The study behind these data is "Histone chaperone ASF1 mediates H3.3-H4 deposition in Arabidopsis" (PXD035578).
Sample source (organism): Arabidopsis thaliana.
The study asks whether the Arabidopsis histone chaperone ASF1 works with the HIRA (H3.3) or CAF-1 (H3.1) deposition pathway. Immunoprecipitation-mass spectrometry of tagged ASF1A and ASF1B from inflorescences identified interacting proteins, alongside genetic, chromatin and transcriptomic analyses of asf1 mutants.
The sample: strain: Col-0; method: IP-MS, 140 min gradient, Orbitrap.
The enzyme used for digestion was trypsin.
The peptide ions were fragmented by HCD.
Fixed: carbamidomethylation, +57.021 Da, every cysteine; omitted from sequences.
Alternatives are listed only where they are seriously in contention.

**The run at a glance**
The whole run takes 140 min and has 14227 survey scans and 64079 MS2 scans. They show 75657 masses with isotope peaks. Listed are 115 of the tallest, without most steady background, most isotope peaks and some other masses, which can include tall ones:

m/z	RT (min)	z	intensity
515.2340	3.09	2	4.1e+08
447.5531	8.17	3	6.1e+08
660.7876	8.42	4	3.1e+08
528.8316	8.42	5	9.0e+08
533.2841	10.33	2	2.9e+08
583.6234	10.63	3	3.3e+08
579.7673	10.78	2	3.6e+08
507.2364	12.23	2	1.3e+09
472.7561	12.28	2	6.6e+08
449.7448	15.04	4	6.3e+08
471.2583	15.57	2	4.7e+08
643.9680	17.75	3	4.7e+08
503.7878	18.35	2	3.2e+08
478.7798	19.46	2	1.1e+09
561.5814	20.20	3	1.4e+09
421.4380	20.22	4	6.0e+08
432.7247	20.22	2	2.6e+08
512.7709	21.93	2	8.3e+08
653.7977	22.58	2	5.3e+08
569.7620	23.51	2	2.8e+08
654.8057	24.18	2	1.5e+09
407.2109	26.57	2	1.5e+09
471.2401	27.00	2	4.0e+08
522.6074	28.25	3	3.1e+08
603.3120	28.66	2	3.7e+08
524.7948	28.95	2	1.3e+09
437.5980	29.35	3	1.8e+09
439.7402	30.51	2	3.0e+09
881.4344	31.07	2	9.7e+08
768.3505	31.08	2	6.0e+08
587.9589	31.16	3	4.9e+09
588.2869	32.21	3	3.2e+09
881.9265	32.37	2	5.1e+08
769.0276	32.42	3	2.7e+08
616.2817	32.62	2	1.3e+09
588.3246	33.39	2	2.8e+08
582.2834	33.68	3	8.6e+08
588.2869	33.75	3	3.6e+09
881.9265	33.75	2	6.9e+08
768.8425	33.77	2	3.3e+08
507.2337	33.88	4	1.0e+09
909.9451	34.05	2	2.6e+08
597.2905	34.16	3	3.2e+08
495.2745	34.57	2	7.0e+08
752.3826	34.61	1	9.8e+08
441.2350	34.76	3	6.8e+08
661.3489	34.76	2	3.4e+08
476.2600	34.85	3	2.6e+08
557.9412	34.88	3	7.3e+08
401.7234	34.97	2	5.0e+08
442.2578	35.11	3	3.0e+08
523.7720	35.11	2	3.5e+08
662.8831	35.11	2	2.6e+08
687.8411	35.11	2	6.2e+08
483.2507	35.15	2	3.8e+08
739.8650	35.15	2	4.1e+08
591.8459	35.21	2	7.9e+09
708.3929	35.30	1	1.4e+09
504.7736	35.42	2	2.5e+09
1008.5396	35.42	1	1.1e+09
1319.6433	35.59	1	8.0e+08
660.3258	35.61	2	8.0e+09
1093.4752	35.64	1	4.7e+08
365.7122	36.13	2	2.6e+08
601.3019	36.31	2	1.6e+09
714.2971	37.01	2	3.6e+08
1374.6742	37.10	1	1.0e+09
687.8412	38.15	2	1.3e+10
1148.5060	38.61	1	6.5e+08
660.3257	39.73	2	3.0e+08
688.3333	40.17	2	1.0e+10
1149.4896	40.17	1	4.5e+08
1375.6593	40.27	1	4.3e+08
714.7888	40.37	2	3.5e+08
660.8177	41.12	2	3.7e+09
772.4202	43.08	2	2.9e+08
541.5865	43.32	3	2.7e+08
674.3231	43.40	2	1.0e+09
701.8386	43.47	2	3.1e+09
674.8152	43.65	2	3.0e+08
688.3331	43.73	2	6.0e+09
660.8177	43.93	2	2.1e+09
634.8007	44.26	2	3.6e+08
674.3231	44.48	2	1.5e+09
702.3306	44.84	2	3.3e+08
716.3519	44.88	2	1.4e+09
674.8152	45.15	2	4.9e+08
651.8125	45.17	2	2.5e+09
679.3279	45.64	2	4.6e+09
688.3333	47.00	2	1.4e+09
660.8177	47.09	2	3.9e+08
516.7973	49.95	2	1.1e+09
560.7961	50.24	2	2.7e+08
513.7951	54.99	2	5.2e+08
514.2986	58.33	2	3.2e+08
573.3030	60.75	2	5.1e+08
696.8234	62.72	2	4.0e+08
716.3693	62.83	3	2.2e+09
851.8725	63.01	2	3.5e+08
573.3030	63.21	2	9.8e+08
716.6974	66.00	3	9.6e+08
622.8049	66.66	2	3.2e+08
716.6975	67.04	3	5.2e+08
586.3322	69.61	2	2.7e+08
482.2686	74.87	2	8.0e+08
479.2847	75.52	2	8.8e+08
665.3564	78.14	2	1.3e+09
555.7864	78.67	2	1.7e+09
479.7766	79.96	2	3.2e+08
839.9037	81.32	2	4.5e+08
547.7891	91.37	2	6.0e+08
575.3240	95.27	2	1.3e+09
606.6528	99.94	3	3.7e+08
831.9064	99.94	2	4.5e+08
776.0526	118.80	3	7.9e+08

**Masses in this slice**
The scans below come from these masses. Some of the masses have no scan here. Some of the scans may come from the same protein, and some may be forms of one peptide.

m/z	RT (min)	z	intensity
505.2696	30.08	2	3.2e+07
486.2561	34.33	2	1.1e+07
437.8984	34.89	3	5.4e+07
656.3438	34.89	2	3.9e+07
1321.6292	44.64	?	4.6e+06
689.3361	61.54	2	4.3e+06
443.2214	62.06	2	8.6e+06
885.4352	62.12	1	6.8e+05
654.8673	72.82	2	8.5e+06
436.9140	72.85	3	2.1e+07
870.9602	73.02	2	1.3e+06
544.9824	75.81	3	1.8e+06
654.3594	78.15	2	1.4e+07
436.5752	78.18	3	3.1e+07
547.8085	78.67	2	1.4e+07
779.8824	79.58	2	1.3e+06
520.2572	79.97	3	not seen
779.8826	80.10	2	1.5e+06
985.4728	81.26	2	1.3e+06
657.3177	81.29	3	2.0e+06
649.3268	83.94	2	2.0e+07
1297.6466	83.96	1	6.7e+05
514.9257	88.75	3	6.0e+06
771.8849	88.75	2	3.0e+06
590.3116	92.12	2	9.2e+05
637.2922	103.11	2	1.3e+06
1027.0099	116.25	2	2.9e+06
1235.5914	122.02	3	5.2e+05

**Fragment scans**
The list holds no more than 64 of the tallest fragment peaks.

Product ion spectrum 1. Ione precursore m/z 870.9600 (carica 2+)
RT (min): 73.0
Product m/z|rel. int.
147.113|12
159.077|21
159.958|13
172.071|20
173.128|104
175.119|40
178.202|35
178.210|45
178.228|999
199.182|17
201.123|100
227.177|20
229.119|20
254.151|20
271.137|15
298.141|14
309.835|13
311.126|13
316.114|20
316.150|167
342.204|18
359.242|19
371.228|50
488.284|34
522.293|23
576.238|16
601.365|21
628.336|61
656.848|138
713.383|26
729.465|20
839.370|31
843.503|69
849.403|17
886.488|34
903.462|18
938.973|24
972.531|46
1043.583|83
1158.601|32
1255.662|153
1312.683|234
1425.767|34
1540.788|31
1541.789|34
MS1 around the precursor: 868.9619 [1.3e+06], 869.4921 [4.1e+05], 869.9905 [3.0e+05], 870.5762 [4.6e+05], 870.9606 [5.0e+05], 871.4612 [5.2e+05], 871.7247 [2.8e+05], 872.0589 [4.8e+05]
What it could be:
#1 TVDIGPDAENKIEALR - 99%
From: Nucleolar protein (At1g63810, Q0WVM5)
Assignments: a(2) at 173.128, y(1) at 175.119, b(2) at 201.123, internal-DI at 229.119, b(3)-H2O at 298.141, internal-DAE at 316.114, b(3) at 316.150, y(3) at 359.242, internal-KIE at 371.228, y(4) at 488.284, y(9) 2+ at 522.293, y(5) at 601.365, y(11) 2+ at 628.336, y(12) 2+ at 656.848, y(13) 2+ at 713.383, y(6) at 729.465, y(7) at 843.503, y(8) at 972.531, y(9) at 1043.583, y(10) at 1158.601, y(11) at 1255.662, y(12) at 1312.683, y(13) at 1425.767, y(14) at 1540.788, y(14) iso1 at 1541.789

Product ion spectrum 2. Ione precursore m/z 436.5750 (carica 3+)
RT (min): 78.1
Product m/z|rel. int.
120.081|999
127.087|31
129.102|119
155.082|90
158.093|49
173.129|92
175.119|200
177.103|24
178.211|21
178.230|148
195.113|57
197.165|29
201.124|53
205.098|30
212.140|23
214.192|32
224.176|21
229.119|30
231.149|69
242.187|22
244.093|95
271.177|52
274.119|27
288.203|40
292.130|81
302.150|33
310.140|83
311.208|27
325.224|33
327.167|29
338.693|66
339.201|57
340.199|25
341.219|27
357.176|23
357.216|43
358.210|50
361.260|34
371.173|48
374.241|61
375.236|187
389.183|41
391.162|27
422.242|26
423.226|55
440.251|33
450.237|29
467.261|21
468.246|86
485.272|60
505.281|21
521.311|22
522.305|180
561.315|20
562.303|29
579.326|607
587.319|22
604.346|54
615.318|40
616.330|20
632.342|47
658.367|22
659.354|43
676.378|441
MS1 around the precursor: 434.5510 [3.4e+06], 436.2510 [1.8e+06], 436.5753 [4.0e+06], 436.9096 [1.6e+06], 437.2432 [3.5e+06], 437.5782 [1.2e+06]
What it could be:
#1 KLDQFPGFSIR - 99%
From: Nucleolar protein (At1g63810, Q0WVM5)
Assignments: F immonium at 120.081, internal-PG-CO at 127.087, internal-PG at 155.082, y(1)-NH3 at 158.093, internal-SI-CO at 173.129, y(1) at 175.119, internal-GF-CO at 177.103, internal-SI at 201.124, internal-GF at 205.098, a(2) at 214.192, b(2)-H2O at 224.176, internal-LD at 229.119, b(2) at 242.187, internal-DQ at 244.093, y(2)-NH3 at 271.177, internal-GFS-H2O at 274.119, y(2) at 288.203, internal-GFS at 292.130, internal-FPG at 302.150, y(6) 2+ at 338.693, b(3)-H2O at 339.201, internal-LDQ at 357.176, b(3) at 357.216, y(3)-NH3 at 358.210, y(3) at 375.236, internal-PGFS at 389.183, internal-DQF at 391.162, b(4)-H2O at 467.261, b(4)-NH3 at 468.246, b(4) at 485.272, y(4)-NH3 at 505.281, y(4) at 522.305, y(5)-H2O at 561.315, y(5)-NH3 at 562.303, y(5) at 579.326, a(5) at 604.346, b(5)-NH3 at 615.318, b(5) at 632.342, y(6)-H2O at 658.367, y(6)-NH3 at 659.354, y(6) at 676.378

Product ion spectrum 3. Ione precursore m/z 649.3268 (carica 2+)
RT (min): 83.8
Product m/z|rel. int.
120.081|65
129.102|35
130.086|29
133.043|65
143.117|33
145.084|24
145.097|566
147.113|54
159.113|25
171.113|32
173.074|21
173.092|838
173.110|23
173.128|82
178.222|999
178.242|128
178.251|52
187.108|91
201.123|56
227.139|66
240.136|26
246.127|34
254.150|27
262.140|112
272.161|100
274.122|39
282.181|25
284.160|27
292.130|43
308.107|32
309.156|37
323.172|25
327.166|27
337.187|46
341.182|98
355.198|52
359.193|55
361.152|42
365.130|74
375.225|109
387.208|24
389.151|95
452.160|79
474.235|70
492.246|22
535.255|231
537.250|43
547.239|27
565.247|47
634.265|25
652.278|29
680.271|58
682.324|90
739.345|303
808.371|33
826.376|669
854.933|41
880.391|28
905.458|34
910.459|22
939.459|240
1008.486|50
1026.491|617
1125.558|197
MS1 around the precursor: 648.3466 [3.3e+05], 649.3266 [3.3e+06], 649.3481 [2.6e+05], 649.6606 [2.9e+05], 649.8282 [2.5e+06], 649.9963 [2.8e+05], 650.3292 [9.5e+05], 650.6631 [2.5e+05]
What it could be:
#1 TAVSLSGFCLDK - 99%
From: Nucleolar protein (At1g63810, Q0WVM5)
Assignments: F immonium at 120.081, y(1)-H2O at 129.102, y(1)-NH3 at 130.086, C(cam) immonium at 133.043, internal-AV-CO at 143.117, a(2) at 145.097, y(1) at 147.113, internal-VS-CO at 159.113, internal-AV at 171.113, b(2) at 173.092, internal-SL-CO at 173.128, internal-VS at 187.108, internal-SL at 201.123, internal-CL-CO at 246.127, b(3)-H2O at 254.150, y(2) at 262.140, b(3) at 272.161, internal-CL at 274.122, internal-SGF at 292.130, internal-FC at 308.107, b(4)-H2O at 341.182, b(4) at 359.193, internal-GFC at 365.130, y(3) at 375.225, internal-CLD at 389.151, internal-SGFC at 452.160, y(4) at 535.255, y(5) at 682.324, y(6) at 739.345, y(7)-H2O at 808.371, y(7) at 826.376, y(8) at 939.459, y(9)-H2O at 1008.486, y(9) at 1026.491, y(10) at 1125.558

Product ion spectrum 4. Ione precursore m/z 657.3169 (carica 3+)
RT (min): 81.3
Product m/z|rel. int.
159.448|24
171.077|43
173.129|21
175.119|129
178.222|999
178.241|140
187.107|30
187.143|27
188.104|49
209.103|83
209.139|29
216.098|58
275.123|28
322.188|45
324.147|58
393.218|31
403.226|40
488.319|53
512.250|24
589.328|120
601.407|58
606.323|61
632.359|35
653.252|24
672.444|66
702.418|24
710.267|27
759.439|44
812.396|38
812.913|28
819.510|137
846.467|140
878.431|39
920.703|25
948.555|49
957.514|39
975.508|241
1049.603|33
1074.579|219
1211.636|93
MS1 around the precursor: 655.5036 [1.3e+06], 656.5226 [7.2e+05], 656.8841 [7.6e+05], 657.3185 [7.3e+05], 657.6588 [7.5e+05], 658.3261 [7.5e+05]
What it could be:
#1 NTNQDWHVESGLSVLDR - 99%
From: Nucleolar protein (At1g63810, Q0WVM5)
Assignments: y(1) at 175.119, a(2) at 188.104, b(2) at 216.098, y(3) at 403.226, y(5) at 589.328, y(11) 2+ at 606.323, y(6) at 702.418, y(7) at 759.439, y(14)-NH3 2+ at 812.396, y(8) at 846.467, y(9) at 975.508, y(10) at 1074.579, y(11) at 1211.636

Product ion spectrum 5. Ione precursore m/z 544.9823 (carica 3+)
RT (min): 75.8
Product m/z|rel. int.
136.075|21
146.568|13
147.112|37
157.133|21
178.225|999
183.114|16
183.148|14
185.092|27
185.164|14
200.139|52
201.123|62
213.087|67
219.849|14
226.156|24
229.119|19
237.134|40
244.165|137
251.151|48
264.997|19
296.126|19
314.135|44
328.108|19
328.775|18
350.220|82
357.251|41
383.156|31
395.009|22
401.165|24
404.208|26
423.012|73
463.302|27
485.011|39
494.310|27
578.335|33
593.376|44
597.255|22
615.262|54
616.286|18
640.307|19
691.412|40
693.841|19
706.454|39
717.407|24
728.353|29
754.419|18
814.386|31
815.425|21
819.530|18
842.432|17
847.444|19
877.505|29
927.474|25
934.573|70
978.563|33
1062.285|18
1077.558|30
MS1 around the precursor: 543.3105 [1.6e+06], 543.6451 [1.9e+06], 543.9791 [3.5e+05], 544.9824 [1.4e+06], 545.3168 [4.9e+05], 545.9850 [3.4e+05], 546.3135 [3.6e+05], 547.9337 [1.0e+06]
What it could be:
#1 AKPDTSVDLLVHLPK - 99%
From: Nucleolar protein (At1g63810, Q0WVM5)
Assignments: y(1) at 147.112, b(2)-NH3 at 183.114, b(2) at 200.139, y(2)-H2O at 226.156, y(2) at 244.165, y(3) at 357.251, y(4) at 494.310, y(5) at 593.376, y(6) at 706.454, y(13) 2+ at 717.407, b(8) at 814.386, y(7) at 819.530, b(9) at 927.474, y(8) at 934.573

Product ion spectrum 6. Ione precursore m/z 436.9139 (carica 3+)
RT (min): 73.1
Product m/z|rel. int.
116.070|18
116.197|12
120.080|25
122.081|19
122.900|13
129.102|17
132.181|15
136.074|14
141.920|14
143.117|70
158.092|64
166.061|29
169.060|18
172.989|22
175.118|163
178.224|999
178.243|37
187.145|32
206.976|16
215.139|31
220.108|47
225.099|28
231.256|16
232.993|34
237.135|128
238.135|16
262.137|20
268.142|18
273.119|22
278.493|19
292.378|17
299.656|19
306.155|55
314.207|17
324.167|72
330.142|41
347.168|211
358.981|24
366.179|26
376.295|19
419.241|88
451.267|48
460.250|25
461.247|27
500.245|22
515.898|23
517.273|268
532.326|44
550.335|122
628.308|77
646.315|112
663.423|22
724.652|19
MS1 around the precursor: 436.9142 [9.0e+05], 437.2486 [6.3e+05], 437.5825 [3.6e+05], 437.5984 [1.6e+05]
What it could be:
#1 VHSLLLEGLGDR - 99%
From: Nucleolar protein (At1g63810, Q0WVM5)
Assignments: y(1)-NH3 at 158.092, y(1) at 175.118, internal-HS at 225.099, b(2) at 237.135, y(2)-NH3 at 273.119, b(3)-H2O at 306.155, internal-SLL at 314.207, b(3) at 324.167, y(3)-NH3 at 330.142, y(3) at 347.168, b(4)-H2O at 419.241, internal-HSLL at 451.267, y(4) at 460.250, y(5)-NH3 at 500.245, y(5) at 517.273, b(5)-H2O at 532.326, b(5) at 550.335, y(6)-H2O at 628.308, y(6) at 646.315, b(6) at 663.423

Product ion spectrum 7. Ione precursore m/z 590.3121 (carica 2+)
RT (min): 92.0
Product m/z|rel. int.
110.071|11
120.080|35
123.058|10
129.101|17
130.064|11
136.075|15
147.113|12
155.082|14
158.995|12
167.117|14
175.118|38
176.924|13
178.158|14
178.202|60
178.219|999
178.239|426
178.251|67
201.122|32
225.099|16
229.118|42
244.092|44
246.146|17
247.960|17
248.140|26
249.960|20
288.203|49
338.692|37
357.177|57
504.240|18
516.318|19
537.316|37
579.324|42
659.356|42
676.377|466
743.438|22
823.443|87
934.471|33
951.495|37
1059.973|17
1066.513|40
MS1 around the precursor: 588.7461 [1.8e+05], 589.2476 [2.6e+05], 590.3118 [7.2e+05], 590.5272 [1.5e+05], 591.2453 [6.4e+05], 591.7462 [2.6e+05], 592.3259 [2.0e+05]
Against scan 2, the neutral mass is about 128.09 Da lighter. Recurring here: scan 2's y(1), y(2), y(5), y(6) and y(6) 2+. Moved by the same mass: that scan's b(3) to 229.118 (b(2) here), b(4) to 357.177 (b(3) here), b(5) to 504.240 (b(4) here).
What it could be:
#1 LDQFPGFSIR - 99%
From: Nucleolar protein (At1g63810, Q0WVM5)
Assignments: F immonium at 120.080, y(1) at 175.118, a(2) at 201.122, b(2) at 229.118, y(2) at 288.203, y(6) 2+ at 338.692, b(3) at 357.177, b(4) at 504.240, y(5) at 579.324, y(6)-NH3 at 659.356, y(6) at 676.377, y(7) at 823.443, y(8)-NH3 at 934.471, y(8) at 951.495

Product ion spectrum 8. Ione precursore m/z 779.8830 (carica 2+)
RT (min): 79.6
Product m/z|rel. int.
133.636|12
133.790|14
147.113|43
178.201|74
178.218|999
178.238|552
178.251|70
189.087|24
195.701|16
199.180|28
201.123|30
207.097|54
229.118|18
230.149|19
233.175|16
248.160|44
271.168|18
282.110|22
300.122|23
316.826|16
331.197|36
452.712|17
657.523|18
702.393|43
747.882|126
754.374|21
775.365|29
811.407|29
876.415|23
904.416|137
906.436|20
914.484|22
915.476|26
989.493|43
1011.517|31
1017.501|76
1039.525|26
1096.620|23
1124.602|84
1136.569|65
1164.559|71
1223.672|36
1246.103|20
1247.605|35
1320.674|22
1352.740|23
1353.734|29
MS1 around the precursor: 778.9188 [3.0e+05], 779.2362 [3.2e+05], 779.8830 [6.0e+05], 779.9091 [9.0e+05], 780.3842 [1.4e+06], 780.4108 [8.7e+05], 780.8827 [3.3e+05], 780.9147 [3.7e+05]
What it could be:
#1 LRDGGFEEIFM(ox)TK - 90%
From: Nucleolar protein (At1g63810, Q0WVM5)
Assignments: y(1) at 147.113, y(2)-H2O at 230.149, y(2) at 248.160, y(3)-CH4SO at 331.197, b(8) 2+ at 452.712, precursor-CH4SO 2+ at 747.882, b(7) at 775.365, a(8) at 876.415, b(8) at 904.416, b(9) at 1017.501, a(10) at 1136.569, b(10) at 1164.559, b(11)-CH4SO at 1247.605

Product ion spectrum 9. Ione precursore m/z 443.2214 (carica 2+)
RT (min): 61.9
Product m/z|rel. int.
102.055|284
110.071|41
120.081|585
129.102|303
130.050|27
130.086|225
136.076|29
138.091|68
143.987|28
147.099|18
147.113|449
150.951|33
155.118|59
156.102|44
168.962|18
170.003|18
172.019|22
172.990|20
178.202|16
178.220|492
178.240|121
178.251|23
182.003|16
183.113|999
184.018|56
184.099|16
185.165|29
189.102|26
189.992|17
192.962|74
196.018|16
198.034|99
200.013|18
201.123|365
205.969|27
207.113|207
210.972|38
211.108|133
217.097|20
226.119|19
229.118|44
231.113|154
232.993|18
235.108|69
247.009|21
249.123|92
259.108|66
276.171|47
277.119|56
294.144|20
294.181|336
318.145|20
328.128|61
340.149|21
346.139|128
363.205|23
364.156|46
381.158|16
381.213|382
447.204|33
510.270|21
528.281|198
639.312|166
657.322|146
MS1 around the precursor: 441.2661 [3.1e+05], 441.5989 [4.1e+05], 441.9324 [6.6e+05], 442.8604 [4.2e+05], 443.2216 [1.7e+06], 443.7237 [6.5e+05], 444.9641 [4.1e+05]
What it could be:
#1 EVEFSFK - 99%
From: Nucleolar protein (At1g63810, Q0WVM5)
Assignments: a(1) at 102.055, F immonium at 120.081, y(1)-H2O at 129.102, y(1)-NH3 at 130.086, y(1) at 147.113, a(2) at 201.123, internal-FS-CO at 207.113, b(2)-H2O at 211.108, internal-FS-H2O at 217.097, b(2) at 229.118, internal-FS at 235.108, internal-EF-CO at 249.123, internal-EF-H2O at 259.108, y(2)-H2O at 276.171, internal-EF at 277.119, y(2) at 294.181, b(3)-H2O at 340.149, y(3)-H2O at 363.205, y(3) at 381.213, y(4)-H2O at 510.270, y(4) at 528.281, y(5)-H2O at 639.312, y(5) at 657.322

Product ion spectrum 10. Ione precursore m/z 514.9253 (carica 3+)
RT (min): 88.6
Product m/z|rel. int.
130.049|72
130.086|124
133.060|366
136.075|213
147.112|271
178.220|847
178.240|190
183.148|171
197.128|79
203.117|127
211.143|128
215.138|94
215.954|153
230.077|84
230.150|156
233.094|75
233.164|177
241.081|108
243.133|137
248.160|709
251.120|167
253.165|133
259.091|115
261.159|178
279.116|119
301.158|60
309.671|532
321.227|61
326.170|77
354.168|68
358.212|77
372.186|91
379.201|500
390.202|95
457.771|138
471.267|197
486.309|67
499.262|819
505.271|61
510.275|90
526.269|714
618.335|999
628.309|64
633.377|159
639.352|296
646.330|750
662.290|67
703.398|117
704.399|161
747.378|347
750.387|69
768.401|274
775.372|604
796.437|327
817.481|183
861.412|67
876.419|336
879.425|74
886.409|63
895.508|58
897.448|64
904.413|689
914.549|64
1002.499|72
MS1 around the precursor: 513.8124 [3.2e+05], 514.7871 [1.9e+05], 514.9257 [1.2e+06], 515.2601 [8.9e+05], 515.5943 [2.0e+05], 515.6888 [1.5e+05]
Compared with scan 8, the neutral mass is about 16.00 Da lighter. The peaks in common include scan 8's b(7), b(8), y(1) and y(2).
What it could be:
#1 LRDGGFEEIFMTK - 99%
From: Nucleolar protein (At1g63810, Q0WVM5)
Assignments: y(1)-NH3 at 130.086, y(1) at 147.112, internal-EI-CO at 215.138, internal-DGG at 230.077, y(2)-H2O at 230.150, internal-MT at 233.094, internal-IF-CO at 233.164, internal-EE-H2O at 241.081, internal-EI at 243.133, y(2) at 248.160, internal-FM-CO at 251.120, b(2)-NH3 at 253.165, internal-EE at 259.091, internal-IF at 261.159, internal-FM at 279.116, y(3) at 379.201, internal-EIF at 390.202, a(5) at 471.267, b(5) at 499.262, y(4) at 526.269, a(6) at 618.335, y(5) at 639.352, b(6) at 646.330, a(7) at 747.378, y(6)-H2O at 750.387, y(6) at 768.401, b(7) at 775.372, a(8) at 876.419, y(7)-H2O at 879.425, b(8)-H2O at 886.409, b(8) at 904.413

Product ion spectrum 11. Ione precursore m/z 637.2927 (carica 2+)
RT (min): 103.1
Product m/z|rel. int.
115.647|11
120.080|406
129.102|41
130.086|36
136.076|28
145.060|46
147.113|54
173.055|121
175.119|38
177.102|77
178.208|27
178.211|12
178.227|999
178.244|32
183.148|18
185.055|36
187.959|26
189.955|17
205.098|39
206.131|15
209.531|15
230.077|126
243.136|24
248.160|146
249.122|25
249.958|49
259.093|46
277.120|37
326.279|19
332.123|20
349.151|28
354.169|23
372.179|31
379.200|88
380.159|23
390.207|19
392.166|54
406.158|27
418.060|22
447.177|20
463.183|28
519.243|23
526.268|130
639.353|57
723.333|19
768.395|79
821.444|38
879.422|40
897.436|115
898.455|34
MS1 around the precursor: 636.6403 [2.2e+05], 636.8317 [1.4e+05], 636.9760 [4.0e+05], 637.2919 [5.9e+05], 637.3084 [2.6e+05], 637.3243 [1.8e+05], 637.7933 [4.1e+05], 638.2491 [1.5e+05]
Compared with scan 10, the neutral mass is about 269.18 Da lighter. Shared peaks include that scan's y(1), y(2), y(3), y(4), y(5) and y(6). Shifted by that mass: that scan's b(5) to 230.077 (b(3) here).
What it could be:
#1 DGGFEEIFMTK - 99%
From: Nucleolar protein (At1g63810, Q0WVM5)
Assignments: F immonium at 120.080, y(1)-H2O at 129.102, y(1)-NH3 at 130.086, a(2) at 145.060, y(1) at 147.113, b(2) at 173.055, internal-GF-CO at 177.102, internal-GF at 205.098, b(3) at 230.077, internal-EI at 243.136, y(2) at 248.160, internal-FE-CO at 249.122, internal-EE at 259.093, internal-FE at 277.120, y(3) at 379.200, internal-FEE at 406.158, internal-GFEE at 463.183, internal-FEEI at 519.243, y(4) at 526.268, y(5) at 639.353, y(6) at 768.395, y(7)-H2O at 879.422, y(7) at 897.436

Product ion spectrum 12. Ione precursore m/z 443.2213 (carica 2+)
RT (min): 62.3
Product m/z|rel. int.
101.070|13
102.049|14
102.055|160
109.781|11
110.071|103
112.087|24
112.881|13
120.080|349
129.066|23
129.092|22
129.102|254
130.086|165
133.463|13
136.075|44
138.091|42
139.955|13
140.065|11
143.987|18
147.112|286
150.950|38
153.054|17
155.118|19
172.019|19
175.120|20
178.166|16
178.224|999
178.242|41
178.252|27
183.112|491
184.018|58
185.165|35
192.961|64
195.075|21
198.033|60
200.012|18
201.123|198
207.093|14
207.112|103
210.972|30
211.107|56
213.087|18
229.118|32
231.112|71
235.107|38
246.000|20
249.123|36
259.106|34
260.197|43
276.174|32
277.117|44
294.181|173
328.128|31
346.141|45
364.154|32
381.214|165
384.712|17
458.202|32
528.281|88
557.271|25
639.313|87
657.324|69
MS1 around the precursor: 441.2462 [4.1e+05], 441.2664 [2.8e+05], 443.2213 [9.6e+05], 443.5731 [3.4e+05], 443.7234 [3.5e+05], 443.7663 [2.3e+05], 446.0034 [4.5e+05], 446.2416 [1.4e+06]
The same precursor as scan 9 and at about the same time. The peaks in common include that scan's b(2), y(1), y(2), y(3), y(4) and y(5).
What it could be:
#1 EVEFSFK - 98%
From: Nucleolar protein (At1g63810, Q0WVM5)
Assignments: a(1) at 102.055, F immonium at 120.080, y(1)-H2O at 129.102, y(1)-NH3 at 130.086, y(1) at 147.112, a(2) at 201.123, b(2)-H2O at 211.107, b(2) at 229.118, y(2) at 294.181, y(3) at 381.214, y(4) at 528.281, y(5)-H2O at 639.313, y(5) at 657.324

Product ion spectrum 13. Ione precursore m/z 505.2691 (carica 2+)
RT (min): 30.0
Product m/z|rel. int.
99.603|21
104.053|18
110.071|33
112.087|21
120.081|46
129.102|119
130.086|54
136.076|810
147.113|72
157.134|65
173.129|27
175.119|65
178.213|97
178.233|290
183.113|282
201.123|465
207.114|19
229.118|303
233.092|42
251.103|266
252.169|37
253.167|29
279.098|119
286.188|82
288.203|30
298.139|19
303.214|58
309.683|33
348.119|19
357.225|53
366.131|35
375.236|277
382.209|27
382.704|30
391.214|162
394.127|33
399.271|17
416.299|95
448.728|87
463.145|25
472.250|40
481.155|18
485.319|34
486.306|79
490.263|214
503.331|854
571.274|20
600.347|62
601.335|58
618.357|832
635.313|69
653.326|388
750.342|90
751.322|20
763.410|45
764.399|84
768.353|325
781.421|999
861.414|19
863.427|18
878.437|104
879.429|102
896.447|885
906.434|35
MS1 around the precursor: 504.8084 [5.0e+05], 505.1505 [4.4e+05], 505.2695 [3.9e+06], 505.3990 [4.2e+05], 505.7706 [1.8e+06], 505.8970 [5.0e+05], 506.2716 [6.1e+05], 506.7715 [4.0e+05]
What it could be:
#1 LDYDSLRK - 99%
From: Nucleolar protein (At1g63810, Q0WVM5)
Assignments: R-NH3 immonium at 112.087, y(1)-H2O at 129.102, y(1)-NH3 at 130.086, Y immonium at 136.076, y(1) at 147.113, a(2) at 201.123, b(2) at 229.118, internal-DY-CO at 251.103, y(4) 2+ at 252.169, internal-DY at 279.098, y(2)-NH3 at 286.188, y(2) at 303.214, y(5) 2+ at 309.683, internal-YDS-H2O at 348.119, internal-SLR at 357.225, internal-YDS at 366.131, y(6)-H2O 2+ at 382.209, y(6)-NH3 2+ at 382.704, y(6) 2+ at 391.214, internal-DYD at 394.127, y(3)-NH3 at 399.271, y(3) at 416.299, y(7) 2+ at 448.728, internal-DSLR at 472.250, internal-DYDS at 481.155, y(4)-H2O at 485.319, y(4)-NH3 at 486.306, y(4) at 503.331, y(5)-H2O at 600.347, y(5)-NH3 at 601.335, y(5) at 618.357, y(6)-H2O at 763.410, y(6)-NH3 at 764.399, y(6) at 781.421, b(7) at 863.427, y(7)-H2O at 878.437, y(7)-NH3 at 879.429, y(7) at 896.447

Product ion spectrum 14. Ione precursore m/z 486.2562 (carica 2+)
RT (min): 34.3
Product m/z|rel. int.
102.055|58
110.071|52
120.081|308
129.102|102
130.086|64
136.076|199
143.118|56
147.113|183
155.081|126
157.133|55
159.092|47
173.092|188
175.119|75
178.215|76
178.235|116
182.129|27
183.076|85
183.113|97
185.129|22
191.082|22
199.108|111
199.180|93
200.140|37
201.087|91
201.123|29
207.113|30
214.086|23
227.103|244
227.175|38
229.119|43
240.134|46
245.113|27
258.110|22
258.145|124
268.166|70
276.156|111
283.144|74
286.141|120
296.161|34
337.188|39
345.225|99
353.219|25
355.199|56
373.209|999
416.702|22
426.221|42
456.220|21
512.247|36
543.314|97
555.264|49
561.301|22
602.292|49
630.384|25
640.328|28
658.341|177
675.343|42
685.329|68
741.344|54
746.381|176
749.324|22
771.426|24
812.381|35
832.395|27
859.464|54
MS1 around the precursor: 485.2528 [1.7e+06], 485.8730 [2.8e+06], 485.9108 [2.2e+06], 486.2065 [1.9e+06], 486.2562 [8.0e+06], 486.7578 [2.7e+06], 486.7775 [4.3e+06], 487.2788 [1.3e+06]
What it could be:
#1 EAIDGIPEK - 99%
From: Nucleolar protein (At1g63810, Q0WVM5)
Assignments: a(1) at 102.055, y(1)-H2O at 129.102, y(1)-NH3 at 130.086, y(1) at 147.113, internal-AI-CO at 157.133, a(2) at 173.092, b(2)-H2O at 183.076, internal-AI at 185.129, internal-PE-CO at 199.108, b(2) at 201.087, internal-ID-CO at 201.123, internal-PE at 227.103, internal-ID at 229.119, y(2)-H2O at 258.145, internal-GIP at 268.166, y(2) at 276.156, internal-IDG at 286.141, b(3)-H2O at 296.161, y(3)-H2O at 355.199, y(3) at 373.209, y(5) at 543.314, y(6)-H2O at 640.328, y(6) at 658.341, y(7) at 771.426

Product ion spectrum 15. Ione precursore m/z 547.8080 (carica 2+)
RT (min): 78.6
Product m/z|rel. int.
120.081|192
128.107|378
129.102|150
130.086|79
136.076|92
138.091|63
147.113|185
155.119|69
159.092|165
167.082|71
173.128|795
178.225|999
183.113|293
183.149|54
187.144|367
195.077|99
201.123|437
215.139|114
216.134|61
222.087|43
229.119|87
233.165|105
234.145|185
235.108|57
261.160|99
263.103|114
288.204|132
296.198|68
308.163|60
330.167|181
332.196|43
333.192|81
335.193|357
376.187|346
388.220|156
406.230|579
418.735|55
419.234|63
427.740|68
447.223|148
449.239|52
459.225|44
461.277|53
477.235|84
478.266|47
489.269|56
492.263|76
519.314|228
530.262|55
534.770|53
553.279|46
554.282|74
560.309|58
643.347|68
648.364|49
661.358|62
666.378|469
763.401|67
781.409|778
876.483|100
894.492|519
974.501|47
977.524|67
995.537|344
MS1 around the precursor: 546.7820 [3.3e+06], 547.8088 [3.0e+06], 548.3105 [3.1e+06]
What it could be:
#1 VTLDFIATSK - 99%
From: Nucleolar protein (At1g63810, Q0WVM5)
Assignments: F immonium at 120.081, y(1)-H2O at 129.102, y(1)-NH3 at 130.086, y(1) at 147.113, a(2) at 173.128, b(2)-H2O at 183.113, internal-TL-CO at 187.144, b(2) at 201.123, internal-TL at 215.139, y(2)-H2O at 216.134, internal-LD at 229.119, internal-FI-CO at 233.165, y(2) at 234.145, internal-DF-CO at 235.108, internal-FI at 261.160, internal-DF at 263.103, b(3)-H2O at 296.198, internal-TLD at 330.167, internal-FIA at 332.196, y(3) at 335.193, internal-LDF at 376.187, y(4)-H2O at 388.220, y(4) at 406.230, internal-DFIA at 447.223, internal-TLDF at 477.235, y(9)-H2O 2+ at 489.269, y(5) at 519.314, y(6) at 666.378, y(7)-H2O at 763.401, y(7) at 781.409, y(8)-H2O at 876.483, y(8) at 894.492, y(9)-H2O at 977.524, y(9) at 995.537

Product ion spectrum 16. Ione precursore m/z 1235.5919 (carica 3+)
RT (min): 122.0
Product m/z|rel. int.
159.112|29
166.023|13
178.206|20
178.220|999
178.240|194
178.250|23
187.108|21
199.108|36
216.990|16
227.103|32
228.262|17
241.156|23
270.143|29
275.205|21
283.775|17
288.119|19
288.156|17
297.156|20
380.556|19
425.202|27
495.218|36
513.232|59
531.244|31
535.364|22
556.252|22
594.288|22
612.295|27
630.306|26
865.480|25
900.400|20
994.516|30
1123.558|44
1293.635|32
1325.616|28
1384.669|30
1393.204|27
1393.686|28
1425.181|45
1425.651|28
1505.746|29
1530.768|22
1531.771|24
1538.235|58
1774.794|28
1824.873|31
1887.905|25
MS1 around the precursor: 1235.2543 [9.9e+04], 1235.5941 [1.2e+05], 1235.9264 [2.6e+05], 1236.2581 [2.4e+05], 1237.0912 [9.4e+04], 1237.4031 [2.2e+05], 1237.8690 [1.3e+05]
What it could be:
#1 SVTADGVPEPTPTYNSSILEDM(ox)FLEENSEFLKK at M+1 - 75%
#2 SVTADGVPEPTPTYN(deam)SSILEDM(ox)FLEENSEFLKK - 15%
From: Nucleolar protein (At1g63810, Q0WVM5)
Assignments (top candidate): a(2) at 159.112, b(2) at 187.108, b(3)-H2O at 270.143, y(2) at 275.205, internal-TAD at 288.119, b(3) at 288.156, internal-PEPT at 425.202, b(6)-H2O at 513.232, b(6) at 531.244, y(4) at 535.364, b(7)-H2O at 612.295, b(7) at 630.306, y(7) at 865.480, y(8) at 994.516, y(9) at 1123.558, y(22)-CH4SO 2+ at 1293.635, y(22) 2+ at 1325.616, y(12) at 1530.768, y(12) iso1 at 1531.771, y(14) at 1774.794, y(15) at 1887.905

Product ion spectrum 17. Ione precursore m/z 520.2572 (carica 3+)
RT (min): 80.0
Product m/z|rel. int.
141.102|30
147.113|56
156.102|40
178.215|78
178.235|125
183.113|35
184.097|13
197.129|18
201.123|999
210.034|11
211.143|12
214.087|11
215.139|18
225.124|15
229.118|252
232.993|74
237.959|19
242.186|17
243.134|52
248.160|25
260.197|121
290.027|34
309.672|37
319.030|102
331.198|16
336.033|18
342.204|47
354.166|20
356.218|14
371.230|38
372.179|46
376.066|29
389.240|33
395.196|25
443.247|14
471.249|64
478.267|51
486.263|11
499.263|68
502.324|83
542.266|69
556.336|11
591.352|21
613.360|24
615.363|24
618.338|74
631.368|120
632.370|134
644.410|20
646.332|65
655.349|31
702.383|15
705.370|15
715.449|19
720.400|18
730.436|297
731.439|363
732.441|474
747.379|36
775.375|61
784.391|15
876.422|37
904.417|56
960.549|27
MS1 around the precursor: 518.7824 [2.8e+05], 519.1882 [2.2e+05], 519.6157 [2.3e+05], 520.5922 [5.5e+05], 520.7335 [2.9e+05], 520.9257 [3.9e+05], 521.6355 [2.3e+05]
Same neutral mass as scan 8, at another charge and at about the same time. The peaks in common include that scan's b(7), b(8), y(1) and y(2).
What it could be:
#1 LRDGGFEEIFM(ox)TK - 90%
From: Nucleolar protein (At1g63810, Q0WVM5)
Assignments: y(1) at 147.113, y(2) at 248.160, y(3)-CH4SO at 331.198, y(3) at 395.196, y(4)-CH4SO at 478.267, b(5) at 499.263, y(4) at 542.266, y(5)-CH4SO at 591.352, a(6) at 618.338, b(6) at 646.332, y(5) at 655.349, a(7) at 747.379, b(7) at 775.375, y(6) at 784.391, a(8) at 876.422, b(8) at 904.417

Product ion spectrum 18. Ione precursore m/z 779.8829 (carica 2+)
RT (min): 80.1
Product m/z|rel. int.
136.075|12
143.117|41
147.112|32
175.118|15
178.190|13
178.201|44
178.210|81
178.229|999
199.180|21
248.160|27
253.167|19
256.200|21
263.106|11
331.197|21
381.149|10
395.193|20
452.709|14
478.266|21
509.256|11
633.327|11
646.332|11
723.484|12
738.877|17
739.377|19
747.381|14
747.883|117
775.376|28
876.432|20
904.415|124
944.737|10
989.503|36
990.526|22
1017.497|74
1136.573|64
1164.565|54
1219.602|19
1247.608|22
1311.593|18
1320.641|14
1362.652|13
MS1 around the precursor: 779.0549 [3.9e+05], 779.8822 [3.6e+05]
Same precursor as scan 8 and at about the same time. Shared peaks include scan 8's b(7), b(8), b(8) 2+, b(9), b(10), y(1) and y(2).
What it could be:
#1 LRDGGFEEIFM(ox)TK - 99%
From: Nucleolar protein (At1g63810, Q0WVM5)
Assignments: y(1) at 147.112, y(2) at 248.160, b(2)-NH3 at 253.167, y(3)-CH4SO at 331.197, y(3) at 395.193, b(8) 2+ at 452.709, y(4)-CH4SO at 478.266, b(9) 2+ at 509.256, b(6) at 646.332, a(7) at 747.381, precursor-CH4SO 2+ at 747.883, b(7) at 775.376, b(8) at 904.415, a(9) at 989.503, b(9) at 1017.497, a(10) at 1136.573, b(10) at 1164.565, b(11)-CH4SO at 1247.608, b(11) at 1311.593

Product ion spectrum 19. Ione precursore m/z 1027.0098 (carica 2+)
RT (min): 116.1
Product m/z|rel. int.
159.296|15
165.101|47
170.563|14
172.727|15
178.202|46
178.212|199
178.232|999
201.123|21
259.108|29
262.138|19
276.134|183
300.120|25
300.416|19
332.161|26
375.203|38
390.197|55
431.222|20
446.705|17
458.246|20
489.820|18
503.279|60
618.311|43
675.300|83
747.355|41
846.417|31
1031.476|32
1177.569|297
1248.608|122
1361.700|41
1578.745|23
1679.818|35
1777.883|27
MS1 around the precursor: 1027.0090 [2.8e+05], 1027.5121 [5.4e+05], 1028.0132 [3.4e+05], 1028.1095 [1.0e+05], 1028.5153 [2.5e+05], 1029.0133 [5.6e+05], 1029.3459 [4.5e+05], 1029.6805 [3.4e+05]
What it could be:
#1 FQVTSELAPSFVEDIGADK - 99%
From: Nucleolar protein (At1g63810, Q0WVM5)
Assignments: internal-VT at 201.123, b(2)-NH3 at 259.108, y(2) at 262.138, b(2) at 276.134, internal-PSF at 332.161, b(3) at 375.203, y(4) at 390.197, b(4)-H2O at 458.246, y(5) at 503.279, y(6) at 618.311, b(6)-NH3 at 675.300, y(7) at 747.355, y(8) at 846.417, y(11) at 1177.569, y(12) at 1248.608, y(13) at 1361.700, y(17) at 1777.883

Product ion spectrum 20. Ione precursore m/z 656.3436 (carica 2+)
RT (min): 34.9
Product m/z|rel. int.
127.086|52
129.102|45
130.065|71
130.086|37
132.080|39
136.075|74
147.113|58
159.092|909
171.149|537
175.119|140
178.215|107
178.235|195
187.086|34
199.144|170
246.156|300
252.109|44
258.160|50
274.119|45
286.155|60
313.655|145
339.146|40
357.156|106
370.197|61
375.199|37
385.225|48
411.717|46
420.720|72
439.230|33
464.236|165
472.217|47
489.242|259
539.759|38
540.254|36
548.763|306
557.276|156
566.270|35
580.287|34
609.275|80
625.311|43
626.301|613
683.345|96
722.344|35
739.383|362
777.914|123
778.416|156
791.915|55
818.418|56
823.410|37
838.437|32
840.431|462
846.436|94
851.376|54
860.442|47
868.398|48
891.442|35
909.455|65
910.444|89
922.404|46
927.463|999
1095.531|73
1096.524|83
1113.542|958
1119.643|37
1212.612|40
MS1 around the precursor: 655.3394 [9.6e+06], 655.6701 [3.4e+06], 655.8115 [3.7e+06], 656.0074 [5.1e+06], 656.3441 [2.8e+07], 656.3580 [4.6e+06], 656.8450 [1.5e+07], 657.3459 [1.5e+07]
What it could be:
#1 VVWSTLHNEAR - 99%
From: Nucleolar protein (At1g63810, Q0WVM5)
Assignments: W immonium at 159.092, a(2) at 171.149, y(1) at 175.119, b(2) at 199.144, y(2) at 246.156, internal-HN at 252.109, internal-VW-CO at 258.160, internal-WS at 274.119, internal-VW at 286.155, y(5) 2+ at 313.655, y(6) 2+ at 370.197, y(3) at 375.199, b(3) at 385.225, y(7)-H2O 2+ at 411.717, y(7) 2+ at 420.720, internal-STLH at 439.230, y(8) 2+ at 464.236, y(4)-NH3 at 472.217, y(4) at 489.242, y(9)-NH3 2+ at 548.763, y(9) 2+ at 557.276, y(5)-NH3 at 609.275, y(5) at 626.301, y(6) at 739.383, y(7)-NH3 at 823.410, y(7) at 840.431, y(8)-H2O at 909.455, y(8)-NH3 at 910.444, y(8) at 927.463, y(9)-H2O at 1095.531, y(9)-NH3 at 1096.524, y(9) at 1113.542, y(10) at 1212.612

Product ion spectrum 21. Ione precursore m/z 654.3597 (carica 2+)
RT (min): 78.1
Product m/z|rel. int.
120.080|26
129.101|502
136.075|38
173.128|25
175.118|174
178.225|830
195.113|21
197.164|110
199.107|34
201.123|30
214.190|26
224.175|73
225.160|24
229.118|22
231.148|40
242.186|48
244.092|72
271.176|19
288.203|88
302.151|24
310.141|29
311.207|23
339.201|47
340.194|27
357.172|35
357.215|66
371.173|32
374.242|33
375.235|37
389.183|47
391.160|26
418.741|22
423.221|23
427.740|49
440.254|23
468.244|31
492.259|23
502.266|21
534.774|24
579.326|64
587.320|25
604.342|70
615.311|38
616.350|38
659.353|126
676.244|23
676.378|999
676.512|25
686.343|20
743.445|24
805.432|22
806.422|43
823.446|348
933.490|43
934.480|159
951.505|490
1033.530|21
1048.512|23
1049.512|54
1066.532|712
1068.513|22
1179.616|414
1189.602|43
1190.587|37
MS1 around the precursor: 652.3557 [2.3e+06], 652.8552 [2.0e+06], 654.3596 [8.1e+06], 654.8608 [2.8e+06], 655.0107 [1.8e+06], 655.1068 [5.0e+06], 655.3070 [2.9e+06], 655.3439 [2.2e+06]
Same neutral mass as scan 2, at another charge and at about the same time. Shared peaks include that scan's b(2), b(3), y(1), y(2), y(3), y(5) and y(6).
What it could be:
#1 KLDQFPGFSIR - 99%
From: Nucleolar protein (At1g63810, Q0WVM5)
Assignments: F immonium at 120.080, internal-SI-CO at 173.128, y(1) at 175.118, internal-SI at 201.123, a(2) at 214.190, b(2)-H2O at 224.175, b(2)-NH3 at 225.160, internal-LD at 229.118, b(2) at 242.186, internal-DQ at 244.092, y(2)-NH3 at 271.176, y(2) at 288.203, internal-FPG at 302.151, b(3)-H2O at 339.201, b(3) at 357.215, y(3) at 375.235, internal-PGFS at 389.183, internal-DQF at 391.160, b(4)-NH3 at 468.244, internal-PGFSI at 502.266, y(5) at 579.326, b(5)-NH3 at 615.311, y(6)-NH3 at 659.353, y(6) at 676.378, y(7)-H2O at 805.432, y(7)-NH3 at 806.422, y(7) at 823.446, b(8) at 933.490, y(8)-NH3 at 934.480, y(8) at 951.505, y(9)-H2O at 1048.512, y(9)-NH3 at 1049.512, y(9) at 1066.532, y(10) at 1179.616

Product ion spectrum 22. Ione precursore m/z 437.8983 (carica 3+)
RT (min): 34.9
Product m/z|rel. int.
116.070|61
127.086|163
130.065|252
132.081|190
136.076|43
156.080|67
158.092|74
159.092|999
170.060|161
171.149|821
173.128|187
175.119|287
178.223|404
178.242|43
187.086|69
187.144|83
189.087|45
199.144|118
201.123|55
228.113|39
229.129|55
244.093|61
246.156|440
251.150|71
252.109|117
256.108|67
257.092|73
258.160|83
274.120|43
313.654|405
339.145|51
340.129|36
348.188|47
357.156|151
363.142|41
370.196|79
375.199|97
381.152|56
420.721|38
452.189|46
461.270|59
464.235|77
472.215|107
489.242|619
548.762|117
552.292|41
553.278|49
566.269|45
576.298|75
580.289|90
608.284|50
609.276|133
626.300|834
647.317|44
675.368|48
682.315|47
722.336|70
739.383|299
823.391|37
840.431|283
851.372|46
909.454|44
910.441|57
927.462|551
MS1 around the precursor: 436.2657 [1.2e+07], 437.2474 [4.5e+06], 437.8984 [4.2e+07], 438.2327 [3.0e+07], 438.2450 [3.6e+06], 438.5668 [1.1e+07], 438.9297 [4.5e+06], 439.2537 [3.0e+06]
The same neutral mass as scan 20, at another charge and at about the same time. Recurring here: scan 20's y(5), y(5) 2+, y(6), y(6) 2+, y(7), y(7) 2+, y(8) and y(8) 2+.
What it could be:
#1 VVWSTLHNEAR - 99%
From: Nucleolar protein (At1g63810, Q0WVM5)
Assignments: y(1)-NH3 at 158.092, W immonium at 159.092, a(2) at 171.149, y(1) at 175.119, internal-ST at 189.087, b(2) at 199.144, y(2)-NH3 at 229.129, internal-NE at 244.093, y(2) at 246.156, internal-LH at 251.150, internal-HN at 252.109, internal-WS-H2O at 256.108, internal-WS at 274.120, y(5) 2+ at 313.654, internal-HNE-H2O at 363.142, y(6) 2+ at 370.196, y(3) at 375.199, internal-HNE at 381.152, y(7) 2+ at 420.721, internal-HNEA at 452.189, y(8) 2+ at 464.235, y(4)-NH3 at 472.215, y(4) at 489.242, y(9)-NH3 2+ at 548.762, y(5)-H2O at 608.284, y(5)-NH3 at 609.276, y(5) at 626.300, y(6) at 739.383, y(7) at 840.431, y(8)-H2O at 909.454, y(8)-NH3 at 910.441, y(8) at 927.462

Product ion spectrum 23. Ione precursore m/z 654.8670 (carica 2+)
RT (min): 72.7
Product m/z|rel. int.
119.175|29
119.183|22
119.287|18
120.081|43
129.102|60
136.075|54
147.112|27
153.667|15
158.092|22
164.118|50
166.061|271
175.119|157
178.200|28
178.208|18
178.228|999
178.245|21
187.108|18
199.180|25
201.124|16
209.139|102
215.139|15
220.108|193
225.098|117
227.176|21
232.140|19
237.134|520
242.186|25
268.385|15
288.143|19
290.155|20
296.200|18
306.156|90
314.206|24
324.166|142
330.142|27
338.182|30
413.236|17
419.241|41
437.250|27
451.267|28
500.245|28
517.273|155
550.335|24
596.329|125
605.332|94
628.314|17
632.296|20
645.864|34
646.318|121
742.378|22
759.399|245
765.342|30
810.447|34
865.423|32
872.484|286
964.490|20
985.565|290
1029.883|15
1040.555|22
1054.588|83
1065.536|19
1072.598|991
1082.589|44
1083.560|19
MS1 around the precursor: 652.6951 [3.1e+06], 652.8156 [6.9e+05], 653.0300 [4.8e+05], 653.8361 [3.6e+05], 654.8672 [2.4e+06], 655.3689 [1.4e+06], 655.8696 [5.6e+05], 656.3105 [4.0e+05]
Same neutral mass as scan 6, in a different charge state and at about the same time. Shared peaks include scan 6's b(2), b(3), b(5), y(1), y(5) and y(6).
What it could be:
#1 VHSLLLEGLGDR - 99%
From: Nucleolar protein (At1g63810, Q0WVM5)
Assignments: y(1)-NH3 at 158.092, y(1) at 175.119, internal-LL-CO at 199.180, internal-SL at 201.124, a(2) at 209.139, internal-HS at 225.098, internal-LL at 227.176, b(2) at 237.134, b(3)-H2O at 306.156, internal-SLL at 314.206, b(3) at 324.166, y(3)-NH3 at 330.142, internal-HSL at 338.182, internal-LLEG at 413.236, b(4)-H2O at 419.241, b(4) at 437.250, internal-HSLL at 451.267, y(5)-NH3 at 500.245, y(5) at 517.273, b(5) at 550.335, y(11)-H2O 2+ at 596.329, y(11) 2+ at 605.332, precursor-H2O 2+ at 645.864, y(6) at 646.318, y(7)-NH3 at 742.378, y(7) at 759.399, y(8) at 872.484, y(9) at 985.565, y(10)-H2O at 1054.588, y(10) at 1072.598

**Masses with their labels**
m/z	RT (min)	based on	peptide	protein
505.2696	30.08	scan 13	LDYDSLRK	Nucleolar protein (Q0WVM5)
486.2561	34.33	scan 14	EAIDGIPEK	Nucleolar protein (Q0WVM5)
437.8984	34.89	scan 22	VVWSTLHNEAR	Nucleolar protein (Q0WVM5)
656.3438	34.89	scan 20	VVWSTLHNEAR	Nucleolar protein (Q0WVM5)
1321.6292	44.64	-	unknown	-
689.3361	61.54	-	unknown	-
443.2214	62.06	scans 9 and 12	EVEFSFK	Nucleolar protein (Q0WVM5)
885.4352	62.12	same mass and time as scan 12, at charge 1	EVEFSFK	Nucleolar protein (Q0WVM5)
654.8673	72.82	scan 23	VHSLLLEGLGDR	Nucleolar protein (Q0WVM5)
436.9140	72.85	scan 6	VHSLLLEGLGDR	Nucleolar protein (Q0WVM5)
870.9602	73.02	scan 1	TVDIGPDAENKIEALR	Nucleolar protein (Q0WVM5)
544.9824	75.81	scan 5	AKPDTSVDLLVHLPK	Nucleolar protein (Q0WVM5)
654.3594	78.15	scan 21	KLDQFPGFSIR	Nucleolar protein (Q0WVM5)
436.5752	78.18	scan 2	KLDQFPGFSIR	Nucleolar protein (Q0WVM5)
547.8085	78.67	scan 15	VTLDFIATSK	Nucleolar protein (Q0WVM5)
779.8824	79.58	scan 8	LRDGGFEEIFM(ox)TK	Nucleolar protein (Q0WVM5)
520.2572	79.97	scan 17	LRDGGFEEIFM(ox)TK	Nucleolar protein (Q0WVM5)
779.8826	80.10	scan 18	LRDGGFEEIFM(ox)TK	Nucleolar protein (Q0WVM5)
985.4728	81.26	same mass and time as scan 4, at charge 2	NTNQDWHVESGLSVLDR	Nucleolar protein (Q0WVM5)
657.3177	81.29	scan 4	NTNQDWHVESGLSVLDR	Nucleolar protein (Q0WVM5)
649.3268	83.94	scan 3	TAVSLSGFCLDK	Nucleolar protein (Q0WVM5)
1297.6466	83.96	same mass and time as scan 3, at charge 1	TAVSLSGFCLDK	Nucleolar protein (Q0WVM5)
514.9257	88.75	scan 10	LRDGGFEEIFMTK	Nucleolar protein (Q0WVM5)
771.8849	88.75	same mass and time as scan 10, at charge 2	LRDGGFEEIFMTK	Nucleolar protein (Q0WVM5)
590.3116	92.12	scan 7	LDQFPGFSIR	Nucleolar protein (Q0WVM5)
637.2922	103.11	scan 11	DGGFEEIFMTK	Nucleolar protein (Q0WVM5)
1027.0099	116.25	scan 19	FQVTSELAPSFVEDIGADK	Nucleolar protein (Q0WVM5)
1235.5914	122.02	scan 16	SVTADGVPEPTPTYNSSILEDM(ox)FLEENSEFLKK at M+1 (uncertain)	Nucleolar protein (Q0WVM5)

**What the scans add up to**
- Scans 1, 2, 3, 4, 5, 6, 7, 8, 9, 10, 11, 12, 13, 14, 15, 16, 17, 18, 19, 20, 21, 22 and 23: 16 peptides of Nucleolar protein (At1g63810, Q0WVM5). These scans cover residues 23-30, 41-75, 92-106, 143-153, 164-174, 197-229, 290-299, 366-378, 397-408, 418-429, 439-455 and 473-488 of its 1053 residues.